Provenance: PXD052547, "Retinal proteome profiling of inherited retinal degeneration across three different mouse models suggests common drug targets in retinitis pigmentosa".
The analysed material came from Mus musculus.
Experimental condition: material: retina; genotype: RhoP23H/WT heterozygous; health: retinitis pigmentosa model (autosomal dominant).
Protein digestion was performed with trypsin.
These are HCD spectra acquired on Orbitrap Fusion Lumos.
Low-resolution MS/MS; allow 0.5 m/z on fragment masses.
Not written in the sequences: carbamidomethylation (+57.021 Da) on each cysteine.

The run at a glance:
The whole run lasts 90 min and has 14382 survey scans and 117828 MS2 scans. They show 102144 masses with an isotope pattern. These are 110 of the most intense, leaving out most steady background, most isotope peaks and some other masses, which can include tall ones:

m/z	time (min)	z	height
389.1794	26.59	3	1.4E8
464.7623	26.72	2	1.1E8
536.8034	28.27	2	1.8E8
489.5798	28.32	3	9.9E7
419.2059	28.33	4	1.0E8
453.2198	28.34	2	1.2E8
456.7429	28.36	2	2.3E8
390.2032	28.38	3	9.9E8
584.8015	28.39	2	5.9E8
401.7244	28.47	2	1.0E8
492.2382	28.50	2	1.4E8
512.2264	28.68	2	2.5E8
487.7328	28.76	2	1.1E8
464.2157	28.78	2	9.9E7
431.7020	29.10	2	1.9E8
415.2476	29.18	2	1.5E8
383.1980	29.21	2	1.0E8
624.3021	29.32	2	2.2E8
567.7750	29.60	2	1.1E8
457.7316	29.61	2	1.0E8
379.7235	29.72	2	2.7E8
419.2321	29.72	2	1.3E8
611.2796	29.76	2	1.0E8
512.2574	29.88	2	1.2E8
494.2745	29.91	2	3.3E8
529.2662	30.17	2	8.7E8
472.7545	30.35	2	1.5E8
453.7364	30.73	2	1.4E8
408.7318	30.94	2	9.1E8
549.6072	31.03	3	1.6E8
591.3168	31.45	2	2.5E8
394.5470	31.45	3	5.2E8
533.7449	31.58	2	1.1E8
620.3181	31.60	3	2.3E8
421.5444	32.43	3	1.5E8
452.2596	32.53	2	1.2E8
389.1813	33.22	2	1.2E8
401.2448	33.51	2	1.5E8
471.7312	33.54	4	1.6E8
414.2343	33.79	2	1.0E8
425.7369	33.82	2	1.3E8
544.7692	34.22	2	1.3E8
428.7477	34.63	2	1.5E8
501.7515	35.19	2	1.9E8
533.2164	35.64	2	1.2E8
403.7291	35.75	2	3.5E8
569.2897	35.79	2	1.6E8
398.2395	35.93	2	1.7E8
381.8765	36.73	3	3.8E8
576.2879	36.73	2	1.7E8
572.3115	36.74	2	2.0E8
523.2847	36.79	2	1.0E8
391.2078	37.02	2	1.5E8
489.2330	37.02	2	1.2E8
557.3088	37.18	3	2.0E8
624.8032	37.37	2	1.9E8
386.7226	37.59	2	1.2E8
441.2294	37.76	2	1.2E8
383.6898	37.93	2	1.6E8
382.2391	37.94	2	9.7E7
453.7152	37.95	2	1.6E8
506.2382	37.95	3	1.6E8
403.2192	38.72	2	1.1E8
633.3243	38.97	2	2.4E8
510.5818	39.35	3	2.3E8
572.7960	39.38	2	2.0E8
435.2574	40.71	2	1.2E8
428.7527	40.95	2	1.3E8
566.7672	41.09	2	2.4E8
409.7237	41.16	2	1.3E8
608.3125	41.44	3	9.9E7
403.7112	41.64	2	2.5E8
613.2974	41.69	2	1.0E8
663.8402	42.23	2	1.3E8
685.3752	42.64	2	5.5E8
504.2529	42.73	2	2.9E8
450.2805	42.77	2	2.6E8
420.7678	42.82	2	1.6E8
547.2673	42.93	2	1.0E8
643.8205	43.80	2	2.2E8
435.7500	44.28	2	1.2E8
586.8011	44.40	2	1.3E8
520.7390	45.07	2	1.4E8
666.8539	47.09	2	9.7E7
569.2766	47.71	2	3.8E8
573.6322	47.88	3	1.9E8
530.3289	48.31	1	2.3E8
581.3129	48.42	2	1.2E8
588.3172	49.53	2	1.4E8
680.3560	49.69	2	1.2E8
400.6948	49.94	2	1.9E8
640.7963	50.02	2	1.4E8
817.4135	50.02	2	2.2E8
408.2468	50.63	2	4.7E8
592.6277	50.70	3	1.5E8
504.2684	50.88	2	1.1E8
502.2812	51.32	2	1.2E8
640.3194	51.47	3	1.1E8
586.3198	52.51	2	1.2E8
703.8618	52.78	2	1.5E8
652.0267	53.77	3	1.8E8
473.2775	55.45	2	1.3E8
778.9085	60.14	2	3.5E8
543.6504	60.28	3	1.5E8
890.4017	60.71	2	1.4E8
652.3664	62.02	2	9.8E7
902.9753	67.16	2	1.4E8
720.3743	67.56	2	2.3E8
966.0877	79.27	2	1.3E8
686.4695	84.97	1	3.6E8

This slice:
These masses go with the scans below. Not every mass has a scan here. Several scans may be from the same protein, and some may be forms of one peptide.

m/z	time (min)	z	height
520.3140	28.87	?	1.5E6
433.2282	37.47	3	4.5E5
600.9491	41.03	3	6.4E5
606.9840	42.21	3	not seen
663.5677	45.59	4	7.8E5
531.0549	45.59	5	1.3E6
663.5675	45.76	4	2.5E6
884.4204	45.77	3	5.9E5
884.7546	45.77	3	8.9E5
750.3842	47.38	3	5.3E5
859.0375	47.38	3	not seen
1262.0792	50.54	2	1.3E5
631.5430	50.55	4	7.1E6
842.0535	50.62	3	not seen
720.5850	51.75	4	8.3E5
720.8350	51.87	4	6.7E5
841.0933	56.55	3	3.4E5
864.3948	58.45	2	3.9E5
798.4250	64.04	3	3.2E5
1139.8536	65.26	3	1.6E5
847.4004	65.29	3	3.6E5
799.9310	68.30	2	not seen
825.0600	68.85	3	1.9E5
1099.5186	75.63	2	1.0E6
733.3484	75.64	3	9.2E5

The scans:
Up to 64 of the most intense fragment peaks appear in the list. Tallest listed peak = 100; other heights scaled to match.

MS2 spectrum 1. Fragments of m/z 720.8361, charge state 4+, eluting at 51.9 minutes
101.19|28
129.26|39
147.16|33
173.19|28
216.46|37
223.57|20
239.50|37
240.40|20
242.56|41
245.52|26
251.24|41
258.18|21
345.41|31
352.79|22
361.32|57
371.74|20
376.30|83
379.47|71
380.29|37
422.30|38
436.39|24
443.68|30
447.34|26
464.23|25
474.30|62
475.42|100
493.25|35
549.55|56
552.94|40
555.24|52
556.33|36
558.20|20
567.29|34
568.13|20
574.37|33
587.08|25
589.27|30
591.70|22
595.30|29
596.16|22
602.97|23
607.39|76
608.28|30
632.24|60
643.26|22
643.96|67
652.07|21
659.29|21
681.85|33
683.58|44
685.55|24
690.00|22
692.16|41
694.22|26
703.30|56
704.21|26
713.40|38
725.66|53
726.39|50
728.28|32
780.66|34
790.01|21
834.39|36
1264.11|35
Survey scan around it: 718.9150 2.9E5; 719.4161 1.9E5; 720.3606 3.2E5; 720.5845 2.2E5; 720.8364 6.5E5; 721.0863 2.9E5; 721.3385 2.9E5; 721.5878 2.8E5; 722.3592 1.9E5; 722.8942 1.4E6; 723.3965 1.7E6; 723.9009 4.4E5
Proposed peptides:
1) IHQIGPGMVQQIQSVCMECQGHGER as its M+1 isotope 85%
Annotation:
607.39,y15^3
379.47,b3
361.32,y3
549.55,b5
725.66,y12^2
555.24,y5
683.58,y6
251.24,b2
422.30,y7^2
681.85,y11^2
595.30,b11^2
685.55,b7-18
643.26,b12-18^2
652.07,b12^2

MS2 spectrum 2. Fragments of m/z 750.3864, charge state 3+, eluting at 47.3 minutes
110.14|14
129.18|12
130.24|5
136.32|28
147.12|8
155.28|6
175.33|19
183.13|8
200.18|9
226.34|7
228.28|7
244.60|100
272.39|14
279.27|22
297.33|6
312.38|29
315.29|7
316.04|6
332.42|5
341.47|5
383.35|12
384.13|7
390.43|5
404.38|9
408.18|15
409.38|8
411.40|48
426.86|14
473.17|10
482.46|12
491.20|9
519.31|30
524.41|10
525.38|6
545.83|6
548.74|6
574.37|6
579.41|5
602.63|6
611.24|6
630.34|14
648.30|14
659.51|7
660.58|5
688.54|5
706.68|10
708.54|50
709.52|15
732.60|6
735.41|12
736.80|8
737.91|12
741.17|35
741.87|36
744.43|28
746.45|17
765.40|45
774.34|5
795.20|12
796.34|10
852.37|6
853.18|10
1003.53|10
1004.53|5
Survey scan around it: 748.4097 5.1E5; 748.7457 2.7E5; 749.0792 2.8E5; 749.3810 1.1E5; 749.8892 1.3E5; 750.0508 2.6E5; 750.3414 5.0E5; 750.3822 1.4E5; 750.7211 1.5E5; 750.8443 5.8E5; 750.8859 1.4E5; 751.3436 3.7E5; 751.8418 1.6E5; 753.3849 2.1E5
Proposed peptides: no peptide assigned

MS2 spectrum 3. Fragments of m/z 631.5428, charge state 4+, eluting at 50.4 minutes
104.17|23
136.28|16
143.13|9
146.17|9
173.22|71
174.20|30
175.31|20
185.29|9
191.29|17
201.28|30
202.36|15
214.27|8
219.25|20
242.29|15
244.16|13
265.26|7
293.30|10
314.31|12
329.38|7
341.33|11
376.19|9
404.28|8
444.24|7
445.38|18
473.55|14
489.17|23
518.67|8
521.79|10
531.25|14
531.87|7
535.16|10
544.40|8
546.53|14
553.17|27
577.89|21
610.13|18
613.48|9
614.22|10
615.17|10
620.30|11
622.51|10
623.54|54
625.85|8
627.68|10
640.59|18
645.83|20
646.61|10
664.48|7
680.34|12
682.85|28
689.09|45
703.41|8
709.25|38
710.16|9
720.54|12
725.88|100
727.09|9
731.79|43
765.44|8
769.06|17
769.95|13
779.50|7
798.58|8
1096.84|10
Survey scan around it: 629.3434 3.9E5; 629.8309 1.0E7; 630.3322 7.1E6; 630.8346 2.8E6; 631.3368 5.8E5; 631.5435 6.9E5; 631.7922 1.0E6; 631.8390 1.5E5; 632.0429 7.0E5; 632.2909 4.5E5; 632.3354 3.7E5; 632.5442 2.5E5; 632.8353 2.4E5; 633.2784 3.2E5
Proposed peptides:
1) MSIQEYELIHQDKEDESCLR 99%
Annotation:
689.09,y16^3
731.79,y17^3
709.25,y11^2
645.83,y15^3
219.25,b2
640.59,y10^2
535.16,y4
1096.84,y17^2
765.44,y12^2
779.50,y6
664.48,y5

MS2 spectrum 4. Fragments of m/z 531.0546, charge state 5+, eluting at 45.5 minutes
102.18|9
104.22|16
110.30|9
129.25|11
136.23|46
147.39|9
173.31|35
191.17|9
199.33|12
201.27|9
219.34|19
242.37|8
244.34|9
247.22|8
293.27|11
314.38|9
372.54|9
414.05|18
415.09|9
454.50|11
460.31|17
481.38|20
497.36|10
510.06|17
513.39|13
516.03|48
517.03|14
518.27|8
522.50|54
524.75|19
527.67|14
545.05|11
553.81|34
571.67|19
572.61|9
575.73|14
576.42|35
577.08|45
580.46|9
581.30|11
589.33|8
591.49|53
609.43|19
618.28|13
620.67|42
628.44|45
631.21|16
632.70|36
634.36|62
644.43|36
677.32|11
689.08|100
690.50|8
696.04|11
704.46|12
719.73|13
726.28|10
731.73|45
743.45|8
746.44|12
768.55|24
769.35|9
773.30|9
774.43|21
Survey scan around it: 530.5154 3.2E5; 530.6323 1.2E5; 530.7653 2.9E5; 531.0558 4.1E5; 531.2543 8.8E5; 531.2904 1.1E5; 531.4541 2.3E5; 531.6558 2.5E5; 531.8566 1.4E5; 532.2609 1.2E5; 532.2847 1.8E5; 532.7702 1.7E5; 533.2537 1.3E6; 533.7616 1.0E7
Relative to scan 3, this peptide measures about 128.09 Da heavier. The peaks in common include scan 3's b2. Moved by the same mass, divided by the ion's charge: that scan's y10^2 to 704.46 (y11^2 here), y11^2 to 773.30 (y12^2 here), y16^3 to 731.73 (y17^3 here).
Proposed peptides:
1) MSIQEYELIHQDKEDESCLRK 95%
Annotation:
634.36,y15^3
516.03,y12^3
136.23,imm Y
731.73,y17^3
576.42,y4
774.43,y6-18 or y18^3
219.34,b2
460.31,b4
104.22,imm M
527.67,prec-18^5
704.46,y11^2
454.50,y7^2
191.17,a2
773.30,y12^2
589.33,b5

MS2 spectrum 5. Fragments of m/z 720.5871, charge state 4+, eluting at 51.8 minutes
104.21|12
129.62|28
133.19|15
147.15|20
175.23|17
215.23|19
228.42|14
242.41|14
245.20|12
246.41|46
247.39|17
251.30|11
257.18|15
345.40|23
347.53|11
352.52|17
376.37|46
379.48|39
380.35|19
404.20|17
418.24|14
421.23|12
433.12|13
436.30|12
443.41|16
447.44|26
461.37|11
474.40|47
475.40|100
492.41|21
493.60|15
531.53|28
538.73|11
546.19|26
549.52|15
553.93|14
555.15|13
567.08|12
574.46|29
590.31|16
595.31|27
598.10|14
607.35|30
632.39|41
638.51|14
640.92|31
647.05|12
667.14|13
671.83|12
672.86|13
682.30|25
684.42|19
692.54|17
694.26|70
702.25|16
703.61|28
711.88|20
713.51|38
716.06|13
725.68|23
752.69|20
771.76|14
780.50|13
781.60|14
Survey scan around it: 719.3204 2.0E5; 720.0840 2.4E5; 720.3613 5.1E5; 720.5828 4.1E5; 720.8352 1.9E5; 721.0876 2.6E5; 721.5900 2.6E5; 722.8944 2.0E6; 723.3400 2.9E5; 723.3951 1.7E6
Proposed peptides:
1) IHQIGPGMVQQIQSVCMECQGHGER 99%
Annotation:
475.40,b4-17
474.40,b4-18
632.39,y10^2
379.48,b3
607.35,y15^3
531.53,b10^2 or b5-18
703.61,b7
725.68,y12^2
492.41,b4
352.52,b7^2
175.23,y1
549.52,b5
716.06,b13^2
104.21,imm M
251.30,b2

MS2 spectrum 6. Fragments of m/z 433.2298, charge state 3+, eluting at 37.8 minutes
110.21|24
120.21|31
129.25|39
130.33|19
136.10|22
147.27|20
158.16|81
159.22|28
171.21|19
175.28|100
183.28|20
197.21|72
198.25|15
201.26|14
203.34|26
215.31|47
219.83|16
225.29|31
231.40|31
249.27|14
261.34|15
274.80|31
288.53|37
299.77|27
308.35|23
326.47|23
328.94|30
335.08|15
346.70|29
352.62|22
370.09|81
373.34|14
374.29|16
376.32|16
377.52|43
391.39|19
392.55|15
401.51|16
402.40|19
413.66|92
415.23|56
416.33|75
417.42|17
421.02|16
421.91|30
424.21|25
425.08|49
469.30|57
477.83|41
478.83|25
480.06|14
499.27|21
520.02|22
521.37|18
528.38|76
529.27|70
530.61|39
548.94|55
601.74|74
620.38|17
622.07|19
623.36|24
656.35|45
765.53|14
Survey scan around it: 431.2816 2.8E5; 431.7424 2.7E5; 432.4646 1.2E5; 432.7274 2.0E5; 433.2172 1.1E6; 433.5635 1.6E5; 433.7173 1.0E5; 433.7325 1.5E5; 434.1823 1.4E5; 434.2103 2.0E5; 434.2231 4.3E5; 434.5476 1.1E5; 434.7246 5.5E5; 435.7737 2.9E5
Proposed peptides:
1) ELTESHAEIIR 99%
Annotation:
175.28,y1
413.66,y7^2
370.09,y6^2
528.38,y9^2
601.74,y5
215.31,a2
477.83,y8^2
530.61,y4
288.53,y2
110.21,imm H
326.47,b3-18
401.51,y3

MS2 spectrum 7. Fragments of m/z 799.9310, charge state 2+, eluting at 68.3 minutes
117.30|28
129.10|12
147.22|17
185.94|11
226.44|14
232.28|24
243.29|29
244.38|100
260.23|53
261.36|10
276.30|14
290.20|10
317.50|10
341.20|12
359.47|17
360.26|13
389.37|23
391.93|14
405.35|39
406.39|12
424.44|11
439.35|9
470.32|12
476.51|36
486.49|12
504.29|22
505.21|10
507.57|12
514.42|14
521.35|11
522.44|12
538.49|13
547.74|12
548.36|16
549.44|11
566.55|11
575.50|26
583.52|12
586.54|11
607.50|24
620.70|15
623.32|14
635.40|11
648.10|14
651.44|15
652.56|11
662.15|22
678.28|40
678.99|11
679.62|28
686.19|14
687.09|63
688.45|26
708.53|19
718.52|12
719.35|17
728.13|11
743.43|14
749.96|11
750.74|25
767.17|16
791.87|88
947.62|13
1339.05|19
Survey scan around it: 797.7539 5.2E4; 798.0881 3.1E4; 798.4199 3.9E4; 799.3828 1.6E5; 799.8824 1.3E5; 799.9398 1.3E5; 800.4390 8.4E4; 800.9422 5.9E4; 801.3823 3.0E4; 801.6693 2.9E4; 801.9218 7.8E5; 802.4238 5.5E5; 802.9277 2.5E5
Proposed peptides:
1) NIQNILAQ(deam)NLSGGQK 30%
2) NIQNILAQN(deam)LSGGQK 25%
3) NIQNILAQNLSGGQK as its M+1 isotope 15%
4) SRKFFTGSLAEVEK 10%
Annotation for the first candidate:
791.87,prec-17^2
476.51,y5
679.62,b6-17
389.37,y4
147.22,y1
470.32,b4
583.52,b5
566.55,b5-17

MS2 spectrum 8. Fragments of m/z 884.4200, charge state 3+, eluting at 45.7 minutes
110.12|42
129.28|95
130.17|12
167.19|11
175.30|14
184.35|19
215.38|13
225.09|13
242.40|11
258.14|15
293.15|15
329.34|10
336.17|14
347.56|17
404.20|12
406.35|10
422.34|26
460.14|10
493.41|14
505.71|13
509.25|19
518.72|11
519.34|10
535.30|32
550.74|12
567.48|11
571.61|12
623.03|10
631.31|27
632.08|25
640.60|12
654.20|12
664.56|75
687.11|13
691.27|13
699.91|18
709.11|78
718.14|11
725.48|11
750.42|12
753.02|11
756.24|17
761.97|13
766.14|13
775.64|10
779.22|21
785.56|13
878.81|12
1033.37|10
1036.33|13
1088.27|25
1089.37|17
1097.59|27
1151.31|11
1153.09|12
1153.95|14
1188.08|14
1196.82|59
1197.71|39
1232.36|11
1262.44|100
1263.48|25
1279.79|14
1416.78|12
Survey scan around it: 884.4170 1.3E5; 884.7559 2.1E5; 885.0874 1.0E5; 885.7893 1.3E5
Against scan 3, this peptide measures about 128.10 Da heavier. Recurring here: scan 3's y4, y5, y10^2 and y11^2.
Proposed peptides:
1) KMSIQEYELIHQDKEDESCLR 99%
Annotation:
1262.44,y20^2
709.11,y11^2
664.56,y5
1196.82,y19^2
110.12,imm H
535.30,y4
175.30,y1
1279.79,y10
505.71,b8^2
687.11,b11^2
878.81,prec-18^3
640.60,y10^2
1153.09,y18^2
1416.78,y11
329.34,b3-18

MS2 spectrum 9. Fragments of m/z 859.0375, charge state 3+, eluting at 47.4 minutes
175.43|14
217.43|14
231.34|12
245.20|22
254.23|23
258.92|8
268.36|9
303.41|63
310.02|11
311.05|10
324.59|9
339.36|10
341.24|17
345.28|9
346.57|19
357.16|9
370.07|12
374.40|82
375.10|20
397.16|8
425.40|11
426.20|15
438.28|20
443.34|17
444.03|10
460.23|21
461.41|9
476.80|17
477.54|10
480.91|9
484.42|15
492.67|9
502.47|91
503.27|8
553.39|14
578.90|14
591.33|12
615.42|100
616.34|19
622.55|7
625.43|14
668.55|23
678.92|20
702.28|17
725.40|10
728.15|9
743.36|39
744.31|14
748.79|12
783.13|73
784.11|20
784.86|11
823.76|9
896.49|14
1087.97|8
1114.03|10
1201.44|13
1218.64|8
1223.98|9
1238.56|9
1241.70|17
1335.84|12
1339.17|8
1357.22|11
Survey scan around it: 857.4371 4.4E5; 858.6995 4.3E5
Proposed peptides:
1) RPSPDDDLTDEDNDDMQLQAQR as its M+1 isotope 90%
Annotation:
615.42,y5
502.47,y4
374.40,y3
783.13,b7
303.41,y2
743.36,y6
254.23,b2
668.55,b6
678.92,b12^2
784.11,b7 13C
438.28,b4
616.34,y5 13C
1241.70,b11
341.24,b3
484.42,y4-18
553.39,b5
744.31,y6 13C
896.49,b8 or y15^2
175.43,y1
725.40,y6-18
1218.64,y10

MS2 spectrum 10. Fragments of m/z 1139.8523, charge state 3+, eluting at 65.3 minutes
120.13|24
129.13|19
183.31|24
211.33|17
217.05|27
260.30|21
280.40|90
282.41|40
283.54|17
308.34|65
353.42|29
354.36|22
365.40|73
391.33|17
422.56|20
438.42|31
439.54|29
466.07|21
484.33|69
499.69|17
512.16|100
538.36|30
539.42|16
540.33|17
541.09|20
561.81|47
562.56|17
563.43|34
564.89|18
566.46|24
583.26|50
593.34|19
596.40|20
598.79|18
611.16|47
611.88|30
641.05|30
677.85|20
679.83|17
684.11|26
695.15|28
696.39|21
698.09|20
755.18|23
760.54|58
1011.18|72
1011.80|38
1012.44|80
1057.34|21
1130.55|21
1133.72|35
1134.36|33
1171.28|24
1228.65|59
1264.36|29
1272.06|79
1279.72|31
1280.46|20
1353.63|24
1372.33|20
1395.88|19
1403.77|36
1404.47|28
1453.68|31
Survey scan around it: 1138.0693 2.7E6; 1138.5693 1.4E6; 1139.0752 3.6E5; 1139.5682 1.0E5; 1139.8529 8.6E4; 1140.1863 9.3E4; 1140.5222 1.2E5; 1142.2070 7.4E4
Proposed peptides:
1) CFGFVTYSN(deam)VEEADAAM(ox)AASPHAVDGNTVELK 55%
2) CFGFVTYSNVEEADAAM(ox)AASPHAVDGNTVELK as its M+1 isotope 5%
Annotation for the first candidate:
512.16,b4
1272.06,y25^2 or b24^2
365.40,b3
308.34,b2
1228.65,y24^2
760.54,y7
611.16,b5
438.42,y8^2 or b7^2
1453.68,y28^2
1279.72,y12
1404.47,y27^2
684.11,y13^2
183.31,b3^2
120.13,imm F
1353.63,y26^2
1171.28,y23^2
755.18,y15^2
260.30,y2
1057.34,y21^2
593.34,b5-18
129.13,y1-18

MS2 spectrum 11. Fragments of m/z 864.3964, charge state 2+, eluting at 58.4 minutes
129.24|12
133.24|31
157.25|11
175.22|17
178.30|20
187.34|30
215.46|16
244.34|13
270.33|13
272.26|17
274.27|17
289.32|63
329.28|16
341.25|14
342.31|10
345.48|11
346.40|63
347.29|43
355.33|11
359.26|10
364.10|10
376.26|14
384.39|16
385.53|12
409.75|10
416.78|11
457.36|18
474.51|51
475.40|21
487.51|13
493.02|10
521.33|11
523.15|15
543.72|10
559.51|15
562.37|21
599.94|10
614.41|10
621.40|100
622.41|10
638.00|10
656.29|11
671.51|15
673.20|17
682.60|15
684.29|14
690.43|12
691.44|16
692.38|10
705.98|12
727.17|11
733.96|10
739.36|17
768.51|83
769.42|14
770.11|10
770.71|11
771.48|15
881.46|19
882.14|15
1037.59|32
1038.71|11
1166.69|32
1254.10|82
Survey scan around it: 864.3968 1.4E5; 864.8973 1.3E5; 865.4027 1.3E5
Proposed peptides:
1) GECQSEGVLFFQGNR 99%
Annotation:
621.40,y5
768.51,y6
1254.10,y11
346.40,y3
289.32,y2
474.51,y4
1166.69,y10
1037.59,y9
187.34,b2
562.37,b5
881.46,y7
457.36,b4-18 or y4-17
175.22,y1
272.26,y2-17
329.28,b3-18 or y3-17
691.44,b6
771.48,y13^2
769.42,y6 13C
157.25,y1-18
1038.71,y9 13C
622.41,y5 13C

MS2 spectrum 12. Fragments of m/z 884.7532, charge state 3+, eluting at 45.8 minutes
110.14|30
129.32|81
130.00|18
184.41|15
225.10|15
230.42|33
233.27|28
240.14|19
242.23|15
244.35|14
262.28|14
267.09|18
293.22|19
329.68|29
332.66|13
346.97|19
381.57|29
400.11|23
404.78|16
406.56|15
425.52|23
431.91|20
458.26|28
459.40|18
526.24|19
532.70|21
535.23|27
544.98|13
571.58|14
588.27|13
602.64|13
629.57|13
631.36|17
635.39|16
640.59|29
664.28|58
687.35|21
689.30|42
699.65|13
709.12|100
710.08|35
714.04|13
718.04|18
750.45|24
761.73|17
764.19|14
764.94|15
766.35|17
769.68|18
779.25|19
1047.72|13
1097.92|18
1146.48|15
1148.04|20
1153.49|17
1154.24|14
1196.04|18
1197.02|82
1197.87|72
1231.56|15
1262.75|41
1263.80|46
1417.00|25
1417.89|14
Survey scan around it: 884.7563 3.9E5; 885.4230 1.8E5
Proposed peptides:
1) KMSIQEYELIHQDKEDESCLR as its M+1 isotope 55%
2) KMSIQ(deam)EYELIHQDKEDESCLR 15%
3) KMSIQEYELIHQ(deam)DKEDESCLR 15%
Annotation for the first candidate:
709.12,y11^2
1197.02,y19^2
664.28,y5
230.42,b4^2
110.14,imm H
640.59,y10^2
535.23,y4
346.97,b3
779.25,y6
1153.49,y18^2
588.27,b5
332.66,y5^2

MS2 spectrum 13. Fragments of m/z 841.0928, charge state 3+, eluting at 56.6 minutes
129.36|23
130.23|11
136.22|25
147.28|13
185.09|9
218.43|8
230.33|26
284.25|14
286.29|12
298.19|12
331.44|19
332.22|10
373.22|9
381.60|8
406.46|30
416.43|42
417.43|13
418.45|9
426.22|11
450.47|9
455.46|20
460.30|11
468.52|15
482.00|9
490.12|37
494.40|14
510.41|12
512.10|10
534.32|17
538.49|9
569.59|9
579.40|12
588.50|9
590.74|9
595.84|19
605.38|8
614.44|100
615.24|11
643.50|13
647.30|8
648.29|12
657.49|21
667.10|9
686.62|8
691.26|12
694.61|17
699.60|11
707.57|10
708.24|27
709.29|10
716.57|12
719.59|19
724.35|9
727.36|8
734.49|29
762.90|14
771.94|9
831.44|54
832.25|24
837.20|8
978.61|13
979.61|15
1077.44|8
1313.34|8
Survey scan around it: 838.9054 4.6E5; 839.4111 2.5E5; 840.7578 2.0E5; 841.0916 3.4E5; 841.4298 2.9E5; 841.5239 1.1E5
Proposed peptides:
1) KTPQGPPEIYSDTQFPSLQSTAK as its M+1 isotope 90%
Annotation:
831.44,y8
416.43,y8^2
490.12,y9^2
406.46,y4
734.49,y7
708.24,b13^2
230.33,b2
136.22,imm Y
832.25,y8 13C
657.49,b12^2
455.46,b4
534.32,y5
494.40,b5-18
147.28,y1
978.61,y9
716.57,y7-18
771.94,b14^2
647.30,y6
218.43,y2

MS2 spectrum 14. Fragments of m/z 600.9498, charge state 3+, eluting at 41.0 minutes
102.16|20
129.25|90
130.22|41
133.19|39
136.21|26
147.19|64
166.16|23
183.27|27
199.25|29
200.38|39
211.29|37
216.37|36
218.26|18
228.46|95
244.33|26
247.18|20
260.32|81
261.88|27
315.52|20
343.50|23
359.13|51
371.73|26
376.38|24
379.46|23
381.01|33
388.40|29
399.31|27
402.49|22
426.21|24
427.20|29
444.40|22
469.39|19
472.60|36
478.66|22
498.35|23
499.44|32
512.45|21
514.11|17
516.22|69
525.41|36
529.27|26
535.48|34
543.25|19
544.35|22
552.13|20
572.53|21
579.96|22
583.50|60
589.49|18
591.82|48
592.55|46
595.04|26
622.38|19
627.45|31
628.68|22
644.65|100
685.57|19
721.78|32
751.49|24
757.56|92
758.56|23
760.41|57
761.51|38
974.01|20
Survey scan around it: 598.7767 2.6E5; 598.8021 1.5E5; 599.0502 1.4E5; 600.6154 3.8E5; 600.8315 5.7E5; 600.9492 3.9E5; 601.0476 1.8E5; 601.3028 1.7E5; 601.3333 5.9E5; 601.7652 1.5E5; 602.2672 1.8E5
Proposed peptides:
1) SKYENECECQLVLK as its M+1 isotope 99%
Annotation:
129.25,y1-18
260.32,y2
147.19,y1
760.41,y6
359.13,y3
216.37,b2
525.41,y8^2
472.60,y4
381.01,y6^2
721.78,b11^2
199.25,b2-17
136.21,imm Y
595.04,prec-18^3
376.38,b6^2
751.49,b6
379.46,b3
622.38,b5

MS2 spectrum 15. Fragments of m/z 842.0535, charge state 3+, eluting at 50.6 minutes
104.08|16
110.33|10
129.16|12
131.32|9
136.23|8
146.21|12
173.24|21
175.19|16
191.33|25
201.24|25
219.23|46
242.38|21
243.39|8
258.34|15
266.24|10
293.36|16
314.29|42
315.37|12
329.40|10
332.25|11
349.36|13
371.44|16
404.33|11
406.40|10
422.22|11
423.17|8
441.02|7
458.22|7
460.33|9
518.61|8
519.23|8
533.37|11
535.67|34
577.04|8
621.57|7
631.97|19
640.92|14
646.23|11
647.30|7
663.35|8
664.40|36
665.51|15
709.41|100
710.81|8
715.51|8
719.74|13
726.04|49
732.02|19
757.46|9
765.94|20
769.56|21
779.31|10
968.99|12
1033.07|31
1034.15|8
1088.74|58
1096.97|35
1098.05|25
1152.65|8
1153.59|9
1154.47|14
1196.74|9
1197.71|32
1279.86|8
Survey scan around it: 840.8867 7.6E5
Compared with scan 3, the neutral mass is about 1.00 Da heavier. Recurring here: that scan's b2, y5, y6, y10^2, y11^2, y12^2, y17^2 and y17^3.
Proposed peptides:
1) MSIQEYELIHQ(deam)DKEDESCLR 70%
Annotation:
709.41,y11^2
219.23,b2
314.29,b3-18
664.40,y5
1096.97,y17^2
535.67,y4
1033.07,y16^2
201.24,b2-18
769.56,y18^3
765.94,y12^2
732.02,y17^3
631.97,y10-18^2
104.08,imm M
175.19,y1
665.51,y5 13C
640.92,y10^2
332.25,b3
646.23,y15^3 or y5-18
779.31,y6
1153.59,y18^2
460.33,b4
136.23,imm Y

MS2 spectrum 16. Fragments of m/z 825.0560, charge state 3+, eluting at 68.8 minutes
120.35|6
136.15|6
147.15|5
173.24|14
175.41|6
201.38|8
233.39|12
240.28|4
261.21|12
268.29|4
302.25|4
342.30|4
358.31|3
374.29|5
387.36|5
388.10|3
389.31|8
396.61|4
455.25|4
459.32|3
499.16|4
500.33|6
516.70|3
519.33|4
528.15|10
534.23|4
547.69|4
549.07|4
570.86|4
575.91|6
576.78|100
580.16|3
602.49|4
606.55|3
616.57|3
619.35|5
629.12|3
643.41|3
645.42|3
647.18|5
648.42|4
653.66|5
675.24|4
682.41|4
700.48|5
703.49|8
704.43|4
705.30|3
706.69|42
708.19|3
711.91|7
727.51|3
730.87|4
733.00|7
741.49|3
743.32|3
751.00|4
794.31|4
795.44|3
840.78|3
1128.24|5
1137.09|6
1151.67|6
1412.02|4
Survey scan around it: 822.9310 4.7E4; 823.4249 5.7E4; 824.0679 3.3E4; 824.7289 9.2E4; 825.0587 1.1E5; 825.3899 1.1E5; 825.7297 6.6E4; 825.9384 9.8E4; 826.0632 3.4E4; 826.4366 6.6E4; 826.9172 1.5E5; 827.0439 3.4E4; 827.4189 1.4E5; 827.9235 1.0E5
Proposed peptides:
1) LFQ(deam)EEFPGIPYPPDAAVECHR 20%
2) LFQEEFPGIPYPPDAAVECHR as its M+1 isotope 10%
Annotation for the first candidate:
706.69,y12^2
261.21,b2
233.39,a2
528.15,y9^2 or y14^3
136.15,imm Y
120.35,imm F
1151.67,y10
175.41,y1
700.48,y5
519.33,b4
682.41,y5-18

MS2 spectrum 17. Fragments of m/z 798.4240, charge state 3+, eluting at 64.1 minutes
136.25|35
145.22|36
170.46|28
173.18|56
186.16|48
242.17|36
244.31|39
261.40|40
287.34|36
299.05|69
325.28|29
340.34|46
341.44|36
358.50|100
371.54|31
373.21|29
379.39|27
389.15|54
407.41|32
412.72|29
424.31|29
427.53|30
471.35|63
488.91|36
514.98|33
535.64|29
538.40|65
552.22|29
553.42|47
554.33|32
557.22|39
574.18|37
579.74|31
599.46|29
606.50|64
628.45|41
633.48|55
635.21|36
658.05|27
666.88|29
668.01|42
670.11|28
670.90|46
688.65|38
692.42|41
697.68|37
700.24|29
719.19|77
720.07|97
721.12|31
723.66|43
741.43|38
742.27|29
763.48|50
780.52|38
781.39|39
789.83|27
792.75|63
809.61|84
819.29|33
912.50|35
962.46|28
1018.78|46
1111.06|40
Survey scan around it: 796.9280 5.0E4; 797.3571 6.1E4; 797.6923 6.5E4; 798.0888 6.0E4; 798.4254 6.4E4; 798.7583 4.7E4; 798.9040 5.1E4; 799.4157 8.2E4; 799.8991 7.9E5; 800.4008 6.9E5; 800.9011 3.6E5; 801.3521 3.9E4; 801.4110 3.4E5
Proposed peptides:
1) TANALVSTSFDEKPVIIASCLR as its M+1 isotope 35%
Annotation:
606.50,y5
471.35,b5
173.18,b2
1111.06,y20^2
781.39,b15^2
145.22,a2
287.34,b3
579.74,y15^3
535.64,y4

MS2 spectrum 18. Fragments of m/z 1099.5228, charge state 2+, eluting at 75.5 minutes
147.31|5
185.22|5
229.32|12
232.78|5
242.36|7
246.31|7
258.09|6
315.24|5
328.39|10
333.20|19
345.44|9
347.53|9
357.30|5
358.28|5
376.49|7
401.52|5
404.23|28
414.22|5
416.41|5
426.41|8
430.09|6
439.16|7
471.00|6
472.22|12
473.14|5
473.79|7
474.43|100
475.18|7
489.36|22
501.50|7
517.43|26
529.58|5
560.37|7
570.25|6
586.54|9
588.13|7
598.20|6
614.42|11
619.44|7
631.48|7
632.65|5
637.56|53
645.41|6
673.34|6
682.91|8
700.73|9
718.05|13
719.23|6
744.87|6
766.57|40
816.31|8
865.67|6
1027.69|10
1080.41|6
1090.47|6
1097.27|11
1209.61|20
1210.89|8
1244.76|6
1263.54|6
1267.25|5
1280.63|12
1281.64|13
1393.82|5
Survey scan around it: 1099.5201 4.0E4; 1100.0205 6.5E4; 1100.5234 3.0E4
Proposed peptides:
1) GCDALNSSLACLAVEYPMVK 99%
Annotation:
474.43,y4
637.56,y5
766.57,y6
404.23,b4
517.43,b5
489.36,a5
1209.61,y10
333.20,b3
229.32,y2-17
1280.63,y11
614.42,b6-17
246.31,y2
619.44,y5-18
631.48,b6
865.67,y7
1244.76,b12-18
147.31,y1
315.24,b3-18
1393.82,y12

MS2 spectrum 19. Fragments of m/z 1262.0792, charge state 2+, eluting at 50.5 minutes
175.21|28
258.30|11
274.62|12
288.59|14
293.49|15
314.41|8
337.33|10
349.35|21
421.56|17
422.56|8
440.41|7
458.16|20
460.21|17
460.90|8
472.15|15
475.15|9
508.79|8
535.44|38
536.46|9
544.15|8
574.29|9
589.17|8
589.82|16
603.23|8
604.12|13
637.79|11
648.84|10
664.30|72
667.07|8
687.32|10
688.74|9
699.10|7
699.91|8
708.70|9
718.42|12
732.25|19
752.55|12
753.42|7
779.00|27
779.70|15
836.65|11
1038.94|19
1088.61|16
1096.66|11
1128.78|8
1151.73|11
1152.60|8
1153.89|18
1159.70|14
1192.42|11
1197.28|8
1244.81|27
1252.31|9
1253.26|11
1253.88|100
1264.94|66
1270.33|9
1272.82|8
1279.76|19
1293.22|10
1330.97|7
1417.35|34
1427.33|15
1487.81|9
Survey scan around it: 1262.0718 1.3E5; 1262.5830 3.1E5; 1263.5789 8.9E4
Same neutral mass as scan 3, at another charge and at about the same time. The peaks in common include scan 3's y4, y5, y6 and y17^2.
Proposed peptides:
1) MSIQEYELIHQDKEDESCLR 99%
Annotation:
664.30,y5
535.44,y4
175.21,y1
1244.81,b10
1279.76,y10
460.21,b4
779.70,y6
288.59,y2
752.55,b6
1253.26,prec-18^2
1151.73,y9
1096.66,y17^2
536.46,y4 13C
1487.81,b12
1152.60,y9 13C
314.41,b3-18
699.91,y11-18^2
753.42,b6 13C

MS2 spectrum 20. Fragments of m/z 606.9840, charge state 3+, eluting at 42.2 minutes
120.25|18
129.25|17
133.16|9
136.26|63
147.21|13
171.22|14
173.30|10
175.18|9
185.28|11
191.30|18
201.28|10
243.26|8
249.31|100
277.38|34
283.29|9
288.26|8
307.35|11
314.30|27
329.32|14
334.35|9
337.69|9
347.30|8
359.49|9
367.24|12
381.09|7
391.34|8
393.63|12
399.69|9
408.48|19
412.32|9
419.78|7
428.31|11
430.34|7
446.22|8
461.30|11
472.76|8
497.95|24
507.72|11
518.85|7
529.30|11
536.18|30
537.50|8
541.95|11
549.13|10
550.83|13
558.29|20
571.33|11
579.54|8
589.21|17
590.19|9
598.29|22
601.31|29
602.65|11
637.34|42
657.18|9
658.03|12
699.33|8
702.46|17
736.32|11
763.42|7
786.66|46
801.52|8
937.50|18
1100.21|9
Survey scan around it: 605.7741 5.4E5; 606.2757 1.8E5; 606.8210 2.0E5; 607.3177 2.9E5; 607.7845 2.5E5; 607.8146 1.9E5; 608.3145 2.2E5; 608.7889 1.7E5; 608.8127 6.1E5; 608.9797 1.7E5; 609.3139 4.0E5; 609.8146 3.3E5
Proposed peptides:
1) KAETVQQACTTELALR 99%
Annotation:
702.46,y6
329.32,b3 or b6^2
529.30,b5
359.49,y3
175.18,y1
412.32,b4-18
288.26,y2
430.34,b4
419.78,b8-18^2

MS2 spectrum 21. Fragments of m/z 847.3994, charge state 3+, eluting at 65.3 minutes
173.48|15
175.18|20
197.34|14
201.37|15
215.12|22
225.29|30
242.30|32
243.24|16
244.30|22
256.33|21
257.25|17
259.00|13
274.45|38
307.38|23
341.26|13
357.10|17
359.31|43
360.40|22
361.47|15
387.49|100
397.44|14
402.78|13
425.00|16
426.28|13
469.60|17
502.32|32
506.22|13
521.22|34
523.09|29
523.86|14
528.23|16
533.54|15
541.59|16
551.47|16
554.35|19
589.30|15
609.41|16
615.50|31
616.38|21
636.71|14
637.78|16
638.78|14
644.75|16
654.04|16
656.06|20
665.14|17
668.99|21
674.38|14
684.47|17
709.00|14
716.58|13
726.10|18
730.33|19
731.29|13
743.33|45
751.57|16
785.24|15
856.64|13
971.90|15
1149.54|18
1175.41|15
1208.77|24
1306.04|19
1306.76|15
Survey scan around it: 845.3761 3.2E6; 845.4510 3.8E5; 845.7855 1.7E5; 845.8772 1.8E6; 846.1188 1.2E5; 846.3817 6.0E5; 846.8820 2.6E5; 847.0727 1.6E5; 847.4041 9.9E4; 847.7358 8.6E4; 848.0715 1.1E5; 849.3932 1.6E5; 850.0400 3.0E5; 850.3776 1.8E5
Proposed peptides:
1) LQ(deam)CSLDAHEICLQDIQLDPDR 55%
2) LQCSLDAHEICLQDIQLDPDR as its M+1 isotope 30%
3) LQCSLDAHEICLQ(deam)DIQLDPDR 5%
Annotation for the first candidate:
387.49,y3
743.33,y6 or y12^2
502.32,y4
615.50,y5
225.29,b2-18
215.12,a2
656.06,b11-18^2
175.18,y1
1149.54,y19^2
665.14,b11^2
528.23,b9^2
856.64,y7

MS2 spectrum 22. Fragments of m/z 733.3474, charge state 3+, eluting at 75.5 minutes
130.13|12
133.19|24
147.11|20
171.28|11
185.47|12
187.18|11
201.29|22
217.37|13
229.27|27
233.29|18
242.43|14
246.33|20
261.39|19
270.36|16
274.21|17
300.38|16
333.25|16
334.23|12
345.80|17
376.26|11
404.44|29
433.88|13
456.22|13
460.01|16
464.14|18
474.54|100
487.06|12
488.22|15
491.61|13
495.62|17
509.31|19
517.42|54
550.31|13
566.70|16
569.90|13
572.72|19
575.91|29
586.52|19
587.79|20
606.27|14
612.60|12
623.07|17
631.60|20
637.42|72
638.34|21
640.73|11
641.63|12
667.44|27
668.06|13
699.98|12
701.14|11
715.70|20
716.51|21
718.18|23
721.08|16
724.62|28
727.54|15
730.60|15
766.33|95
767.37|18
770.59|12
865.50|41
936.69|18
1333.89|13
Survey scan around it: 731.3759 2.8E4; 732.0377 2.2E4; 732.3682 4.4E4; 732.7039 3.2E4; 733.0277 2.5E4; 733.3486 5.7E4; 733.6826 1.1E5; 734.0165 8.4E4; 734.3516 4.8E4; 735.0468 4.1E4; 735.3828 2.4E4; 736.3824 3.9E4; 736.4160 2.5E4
The same neutral mass as scan 18, in a different charge state and at about the same time. The peaks in common include scan 18's b4, b5, y1, y2, y4, y5, y6 and y7.
Proposed peptides:
1) GCDALNSSLACLAVEYPMVK 99%
Annotation:
474.54,y4
766.33,y6
637.42,y5
517.42,b5
865.50,y7
404.44,b4
229.27,y2-17
667.44,b13^2
638.34,y5 13C
147.11,y1
246.33,y2
936.69,y8
767.37,y6 13C
623.07,b12-18^2
495.62,b10^2
333.25,b3
727.54,prec-18^3
1333.89,b13
376.26,a4

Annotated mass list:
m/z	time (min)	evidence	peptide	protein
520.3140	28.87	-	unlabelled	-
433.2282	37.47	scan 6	ELTESHAEIIR	Abca8b
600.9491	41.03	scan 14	SKYENECECQLVLK as its M+1 isotope	Bfsp1
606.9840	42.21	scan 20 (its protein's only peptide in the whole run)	KAETVQQACTTELALR	Dffa (rests on one peptide)
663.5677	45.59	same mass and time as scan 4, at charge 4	MSIQEYELIHQDKEDESCLRK	Pdc
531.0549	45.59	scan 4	MSIQEYELIHQDKEDESCLRK	Pdc
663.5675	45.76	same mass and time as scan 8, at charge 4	KMSIQEYELIHQDKEDESCLR	Pdc
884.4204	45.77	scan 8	KMSIQEYELIHQDKEDESCLR	Pdc
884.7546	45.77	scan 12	KMSIQEYELIHQDKEDESCLR as its M+1 isotope (modification uncertain)	Pdc
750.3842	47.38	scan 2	unlabelled	-
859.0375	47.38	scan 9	RPSPDDDLTDEDNDDMQLQAQR as its M+1 isotope	Nedd4
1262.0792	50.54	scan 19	MSIQEYELIHQDKEDESCLR	Pdc
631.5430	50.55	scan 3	MSIQEYELIHQDKEDESCLR	Pdc
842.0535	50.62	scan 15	MSIQEYELIHQ(deam)DKEDESCLR (uncertain)	Pdc, if the peptide is right
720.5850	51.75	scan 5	IHQIGPGMVQQIQSVCMECQGHGER	Dnaja1
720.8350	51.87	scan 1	IHQIGPGMVQQIQSVCMECQGHGER as its M+1 isotope	Dnaja1
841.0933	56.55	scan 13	KTPQGPPEIYSDTQFPSLQSTAK as its M+1 isotope	Cdv3
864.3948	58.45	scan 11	GECQSEGVLFFQGNR	Hpx
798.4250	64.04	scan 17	TANALVSTSFDEKPVIIASCLR as its M+1 isotope (only a guess)	Abca8b, if the peptide is right
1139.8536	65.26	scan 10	CFGFVTYSN(deam)VEEADAAM(ox)AASPHAVDGNTVELK (uncertain)	Hnrnpa0, if the peptide is right
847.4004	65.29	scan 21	LQ(deam)CSLDAHEICLQDIQLDPDR (modification uncertain)	Gabpa
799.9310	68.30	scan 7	NIQNILAQ(deam)NLSGGQK (only a guess)	Abca8b, if the peptide is right
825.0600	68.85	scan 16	LFQ(deam)EEFPGIPYPPDAAVECHR (only a guess)	Hpx, if the peptide is right
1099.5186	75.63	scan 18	GCDALNSSLACLAVEYPMVK	Pdc
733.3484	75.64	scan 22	GCDALNSSLACLAVEYPMVK	Pdc

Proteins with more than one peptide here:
- Scans 3, 4, 8, 12, 18, 19 and 22: 4 peptides of Phosducin (Pdc, Q9QW08). These scans cover residues 69-90 and 145-164 of its 244 residues. Scan 15 may belong here too.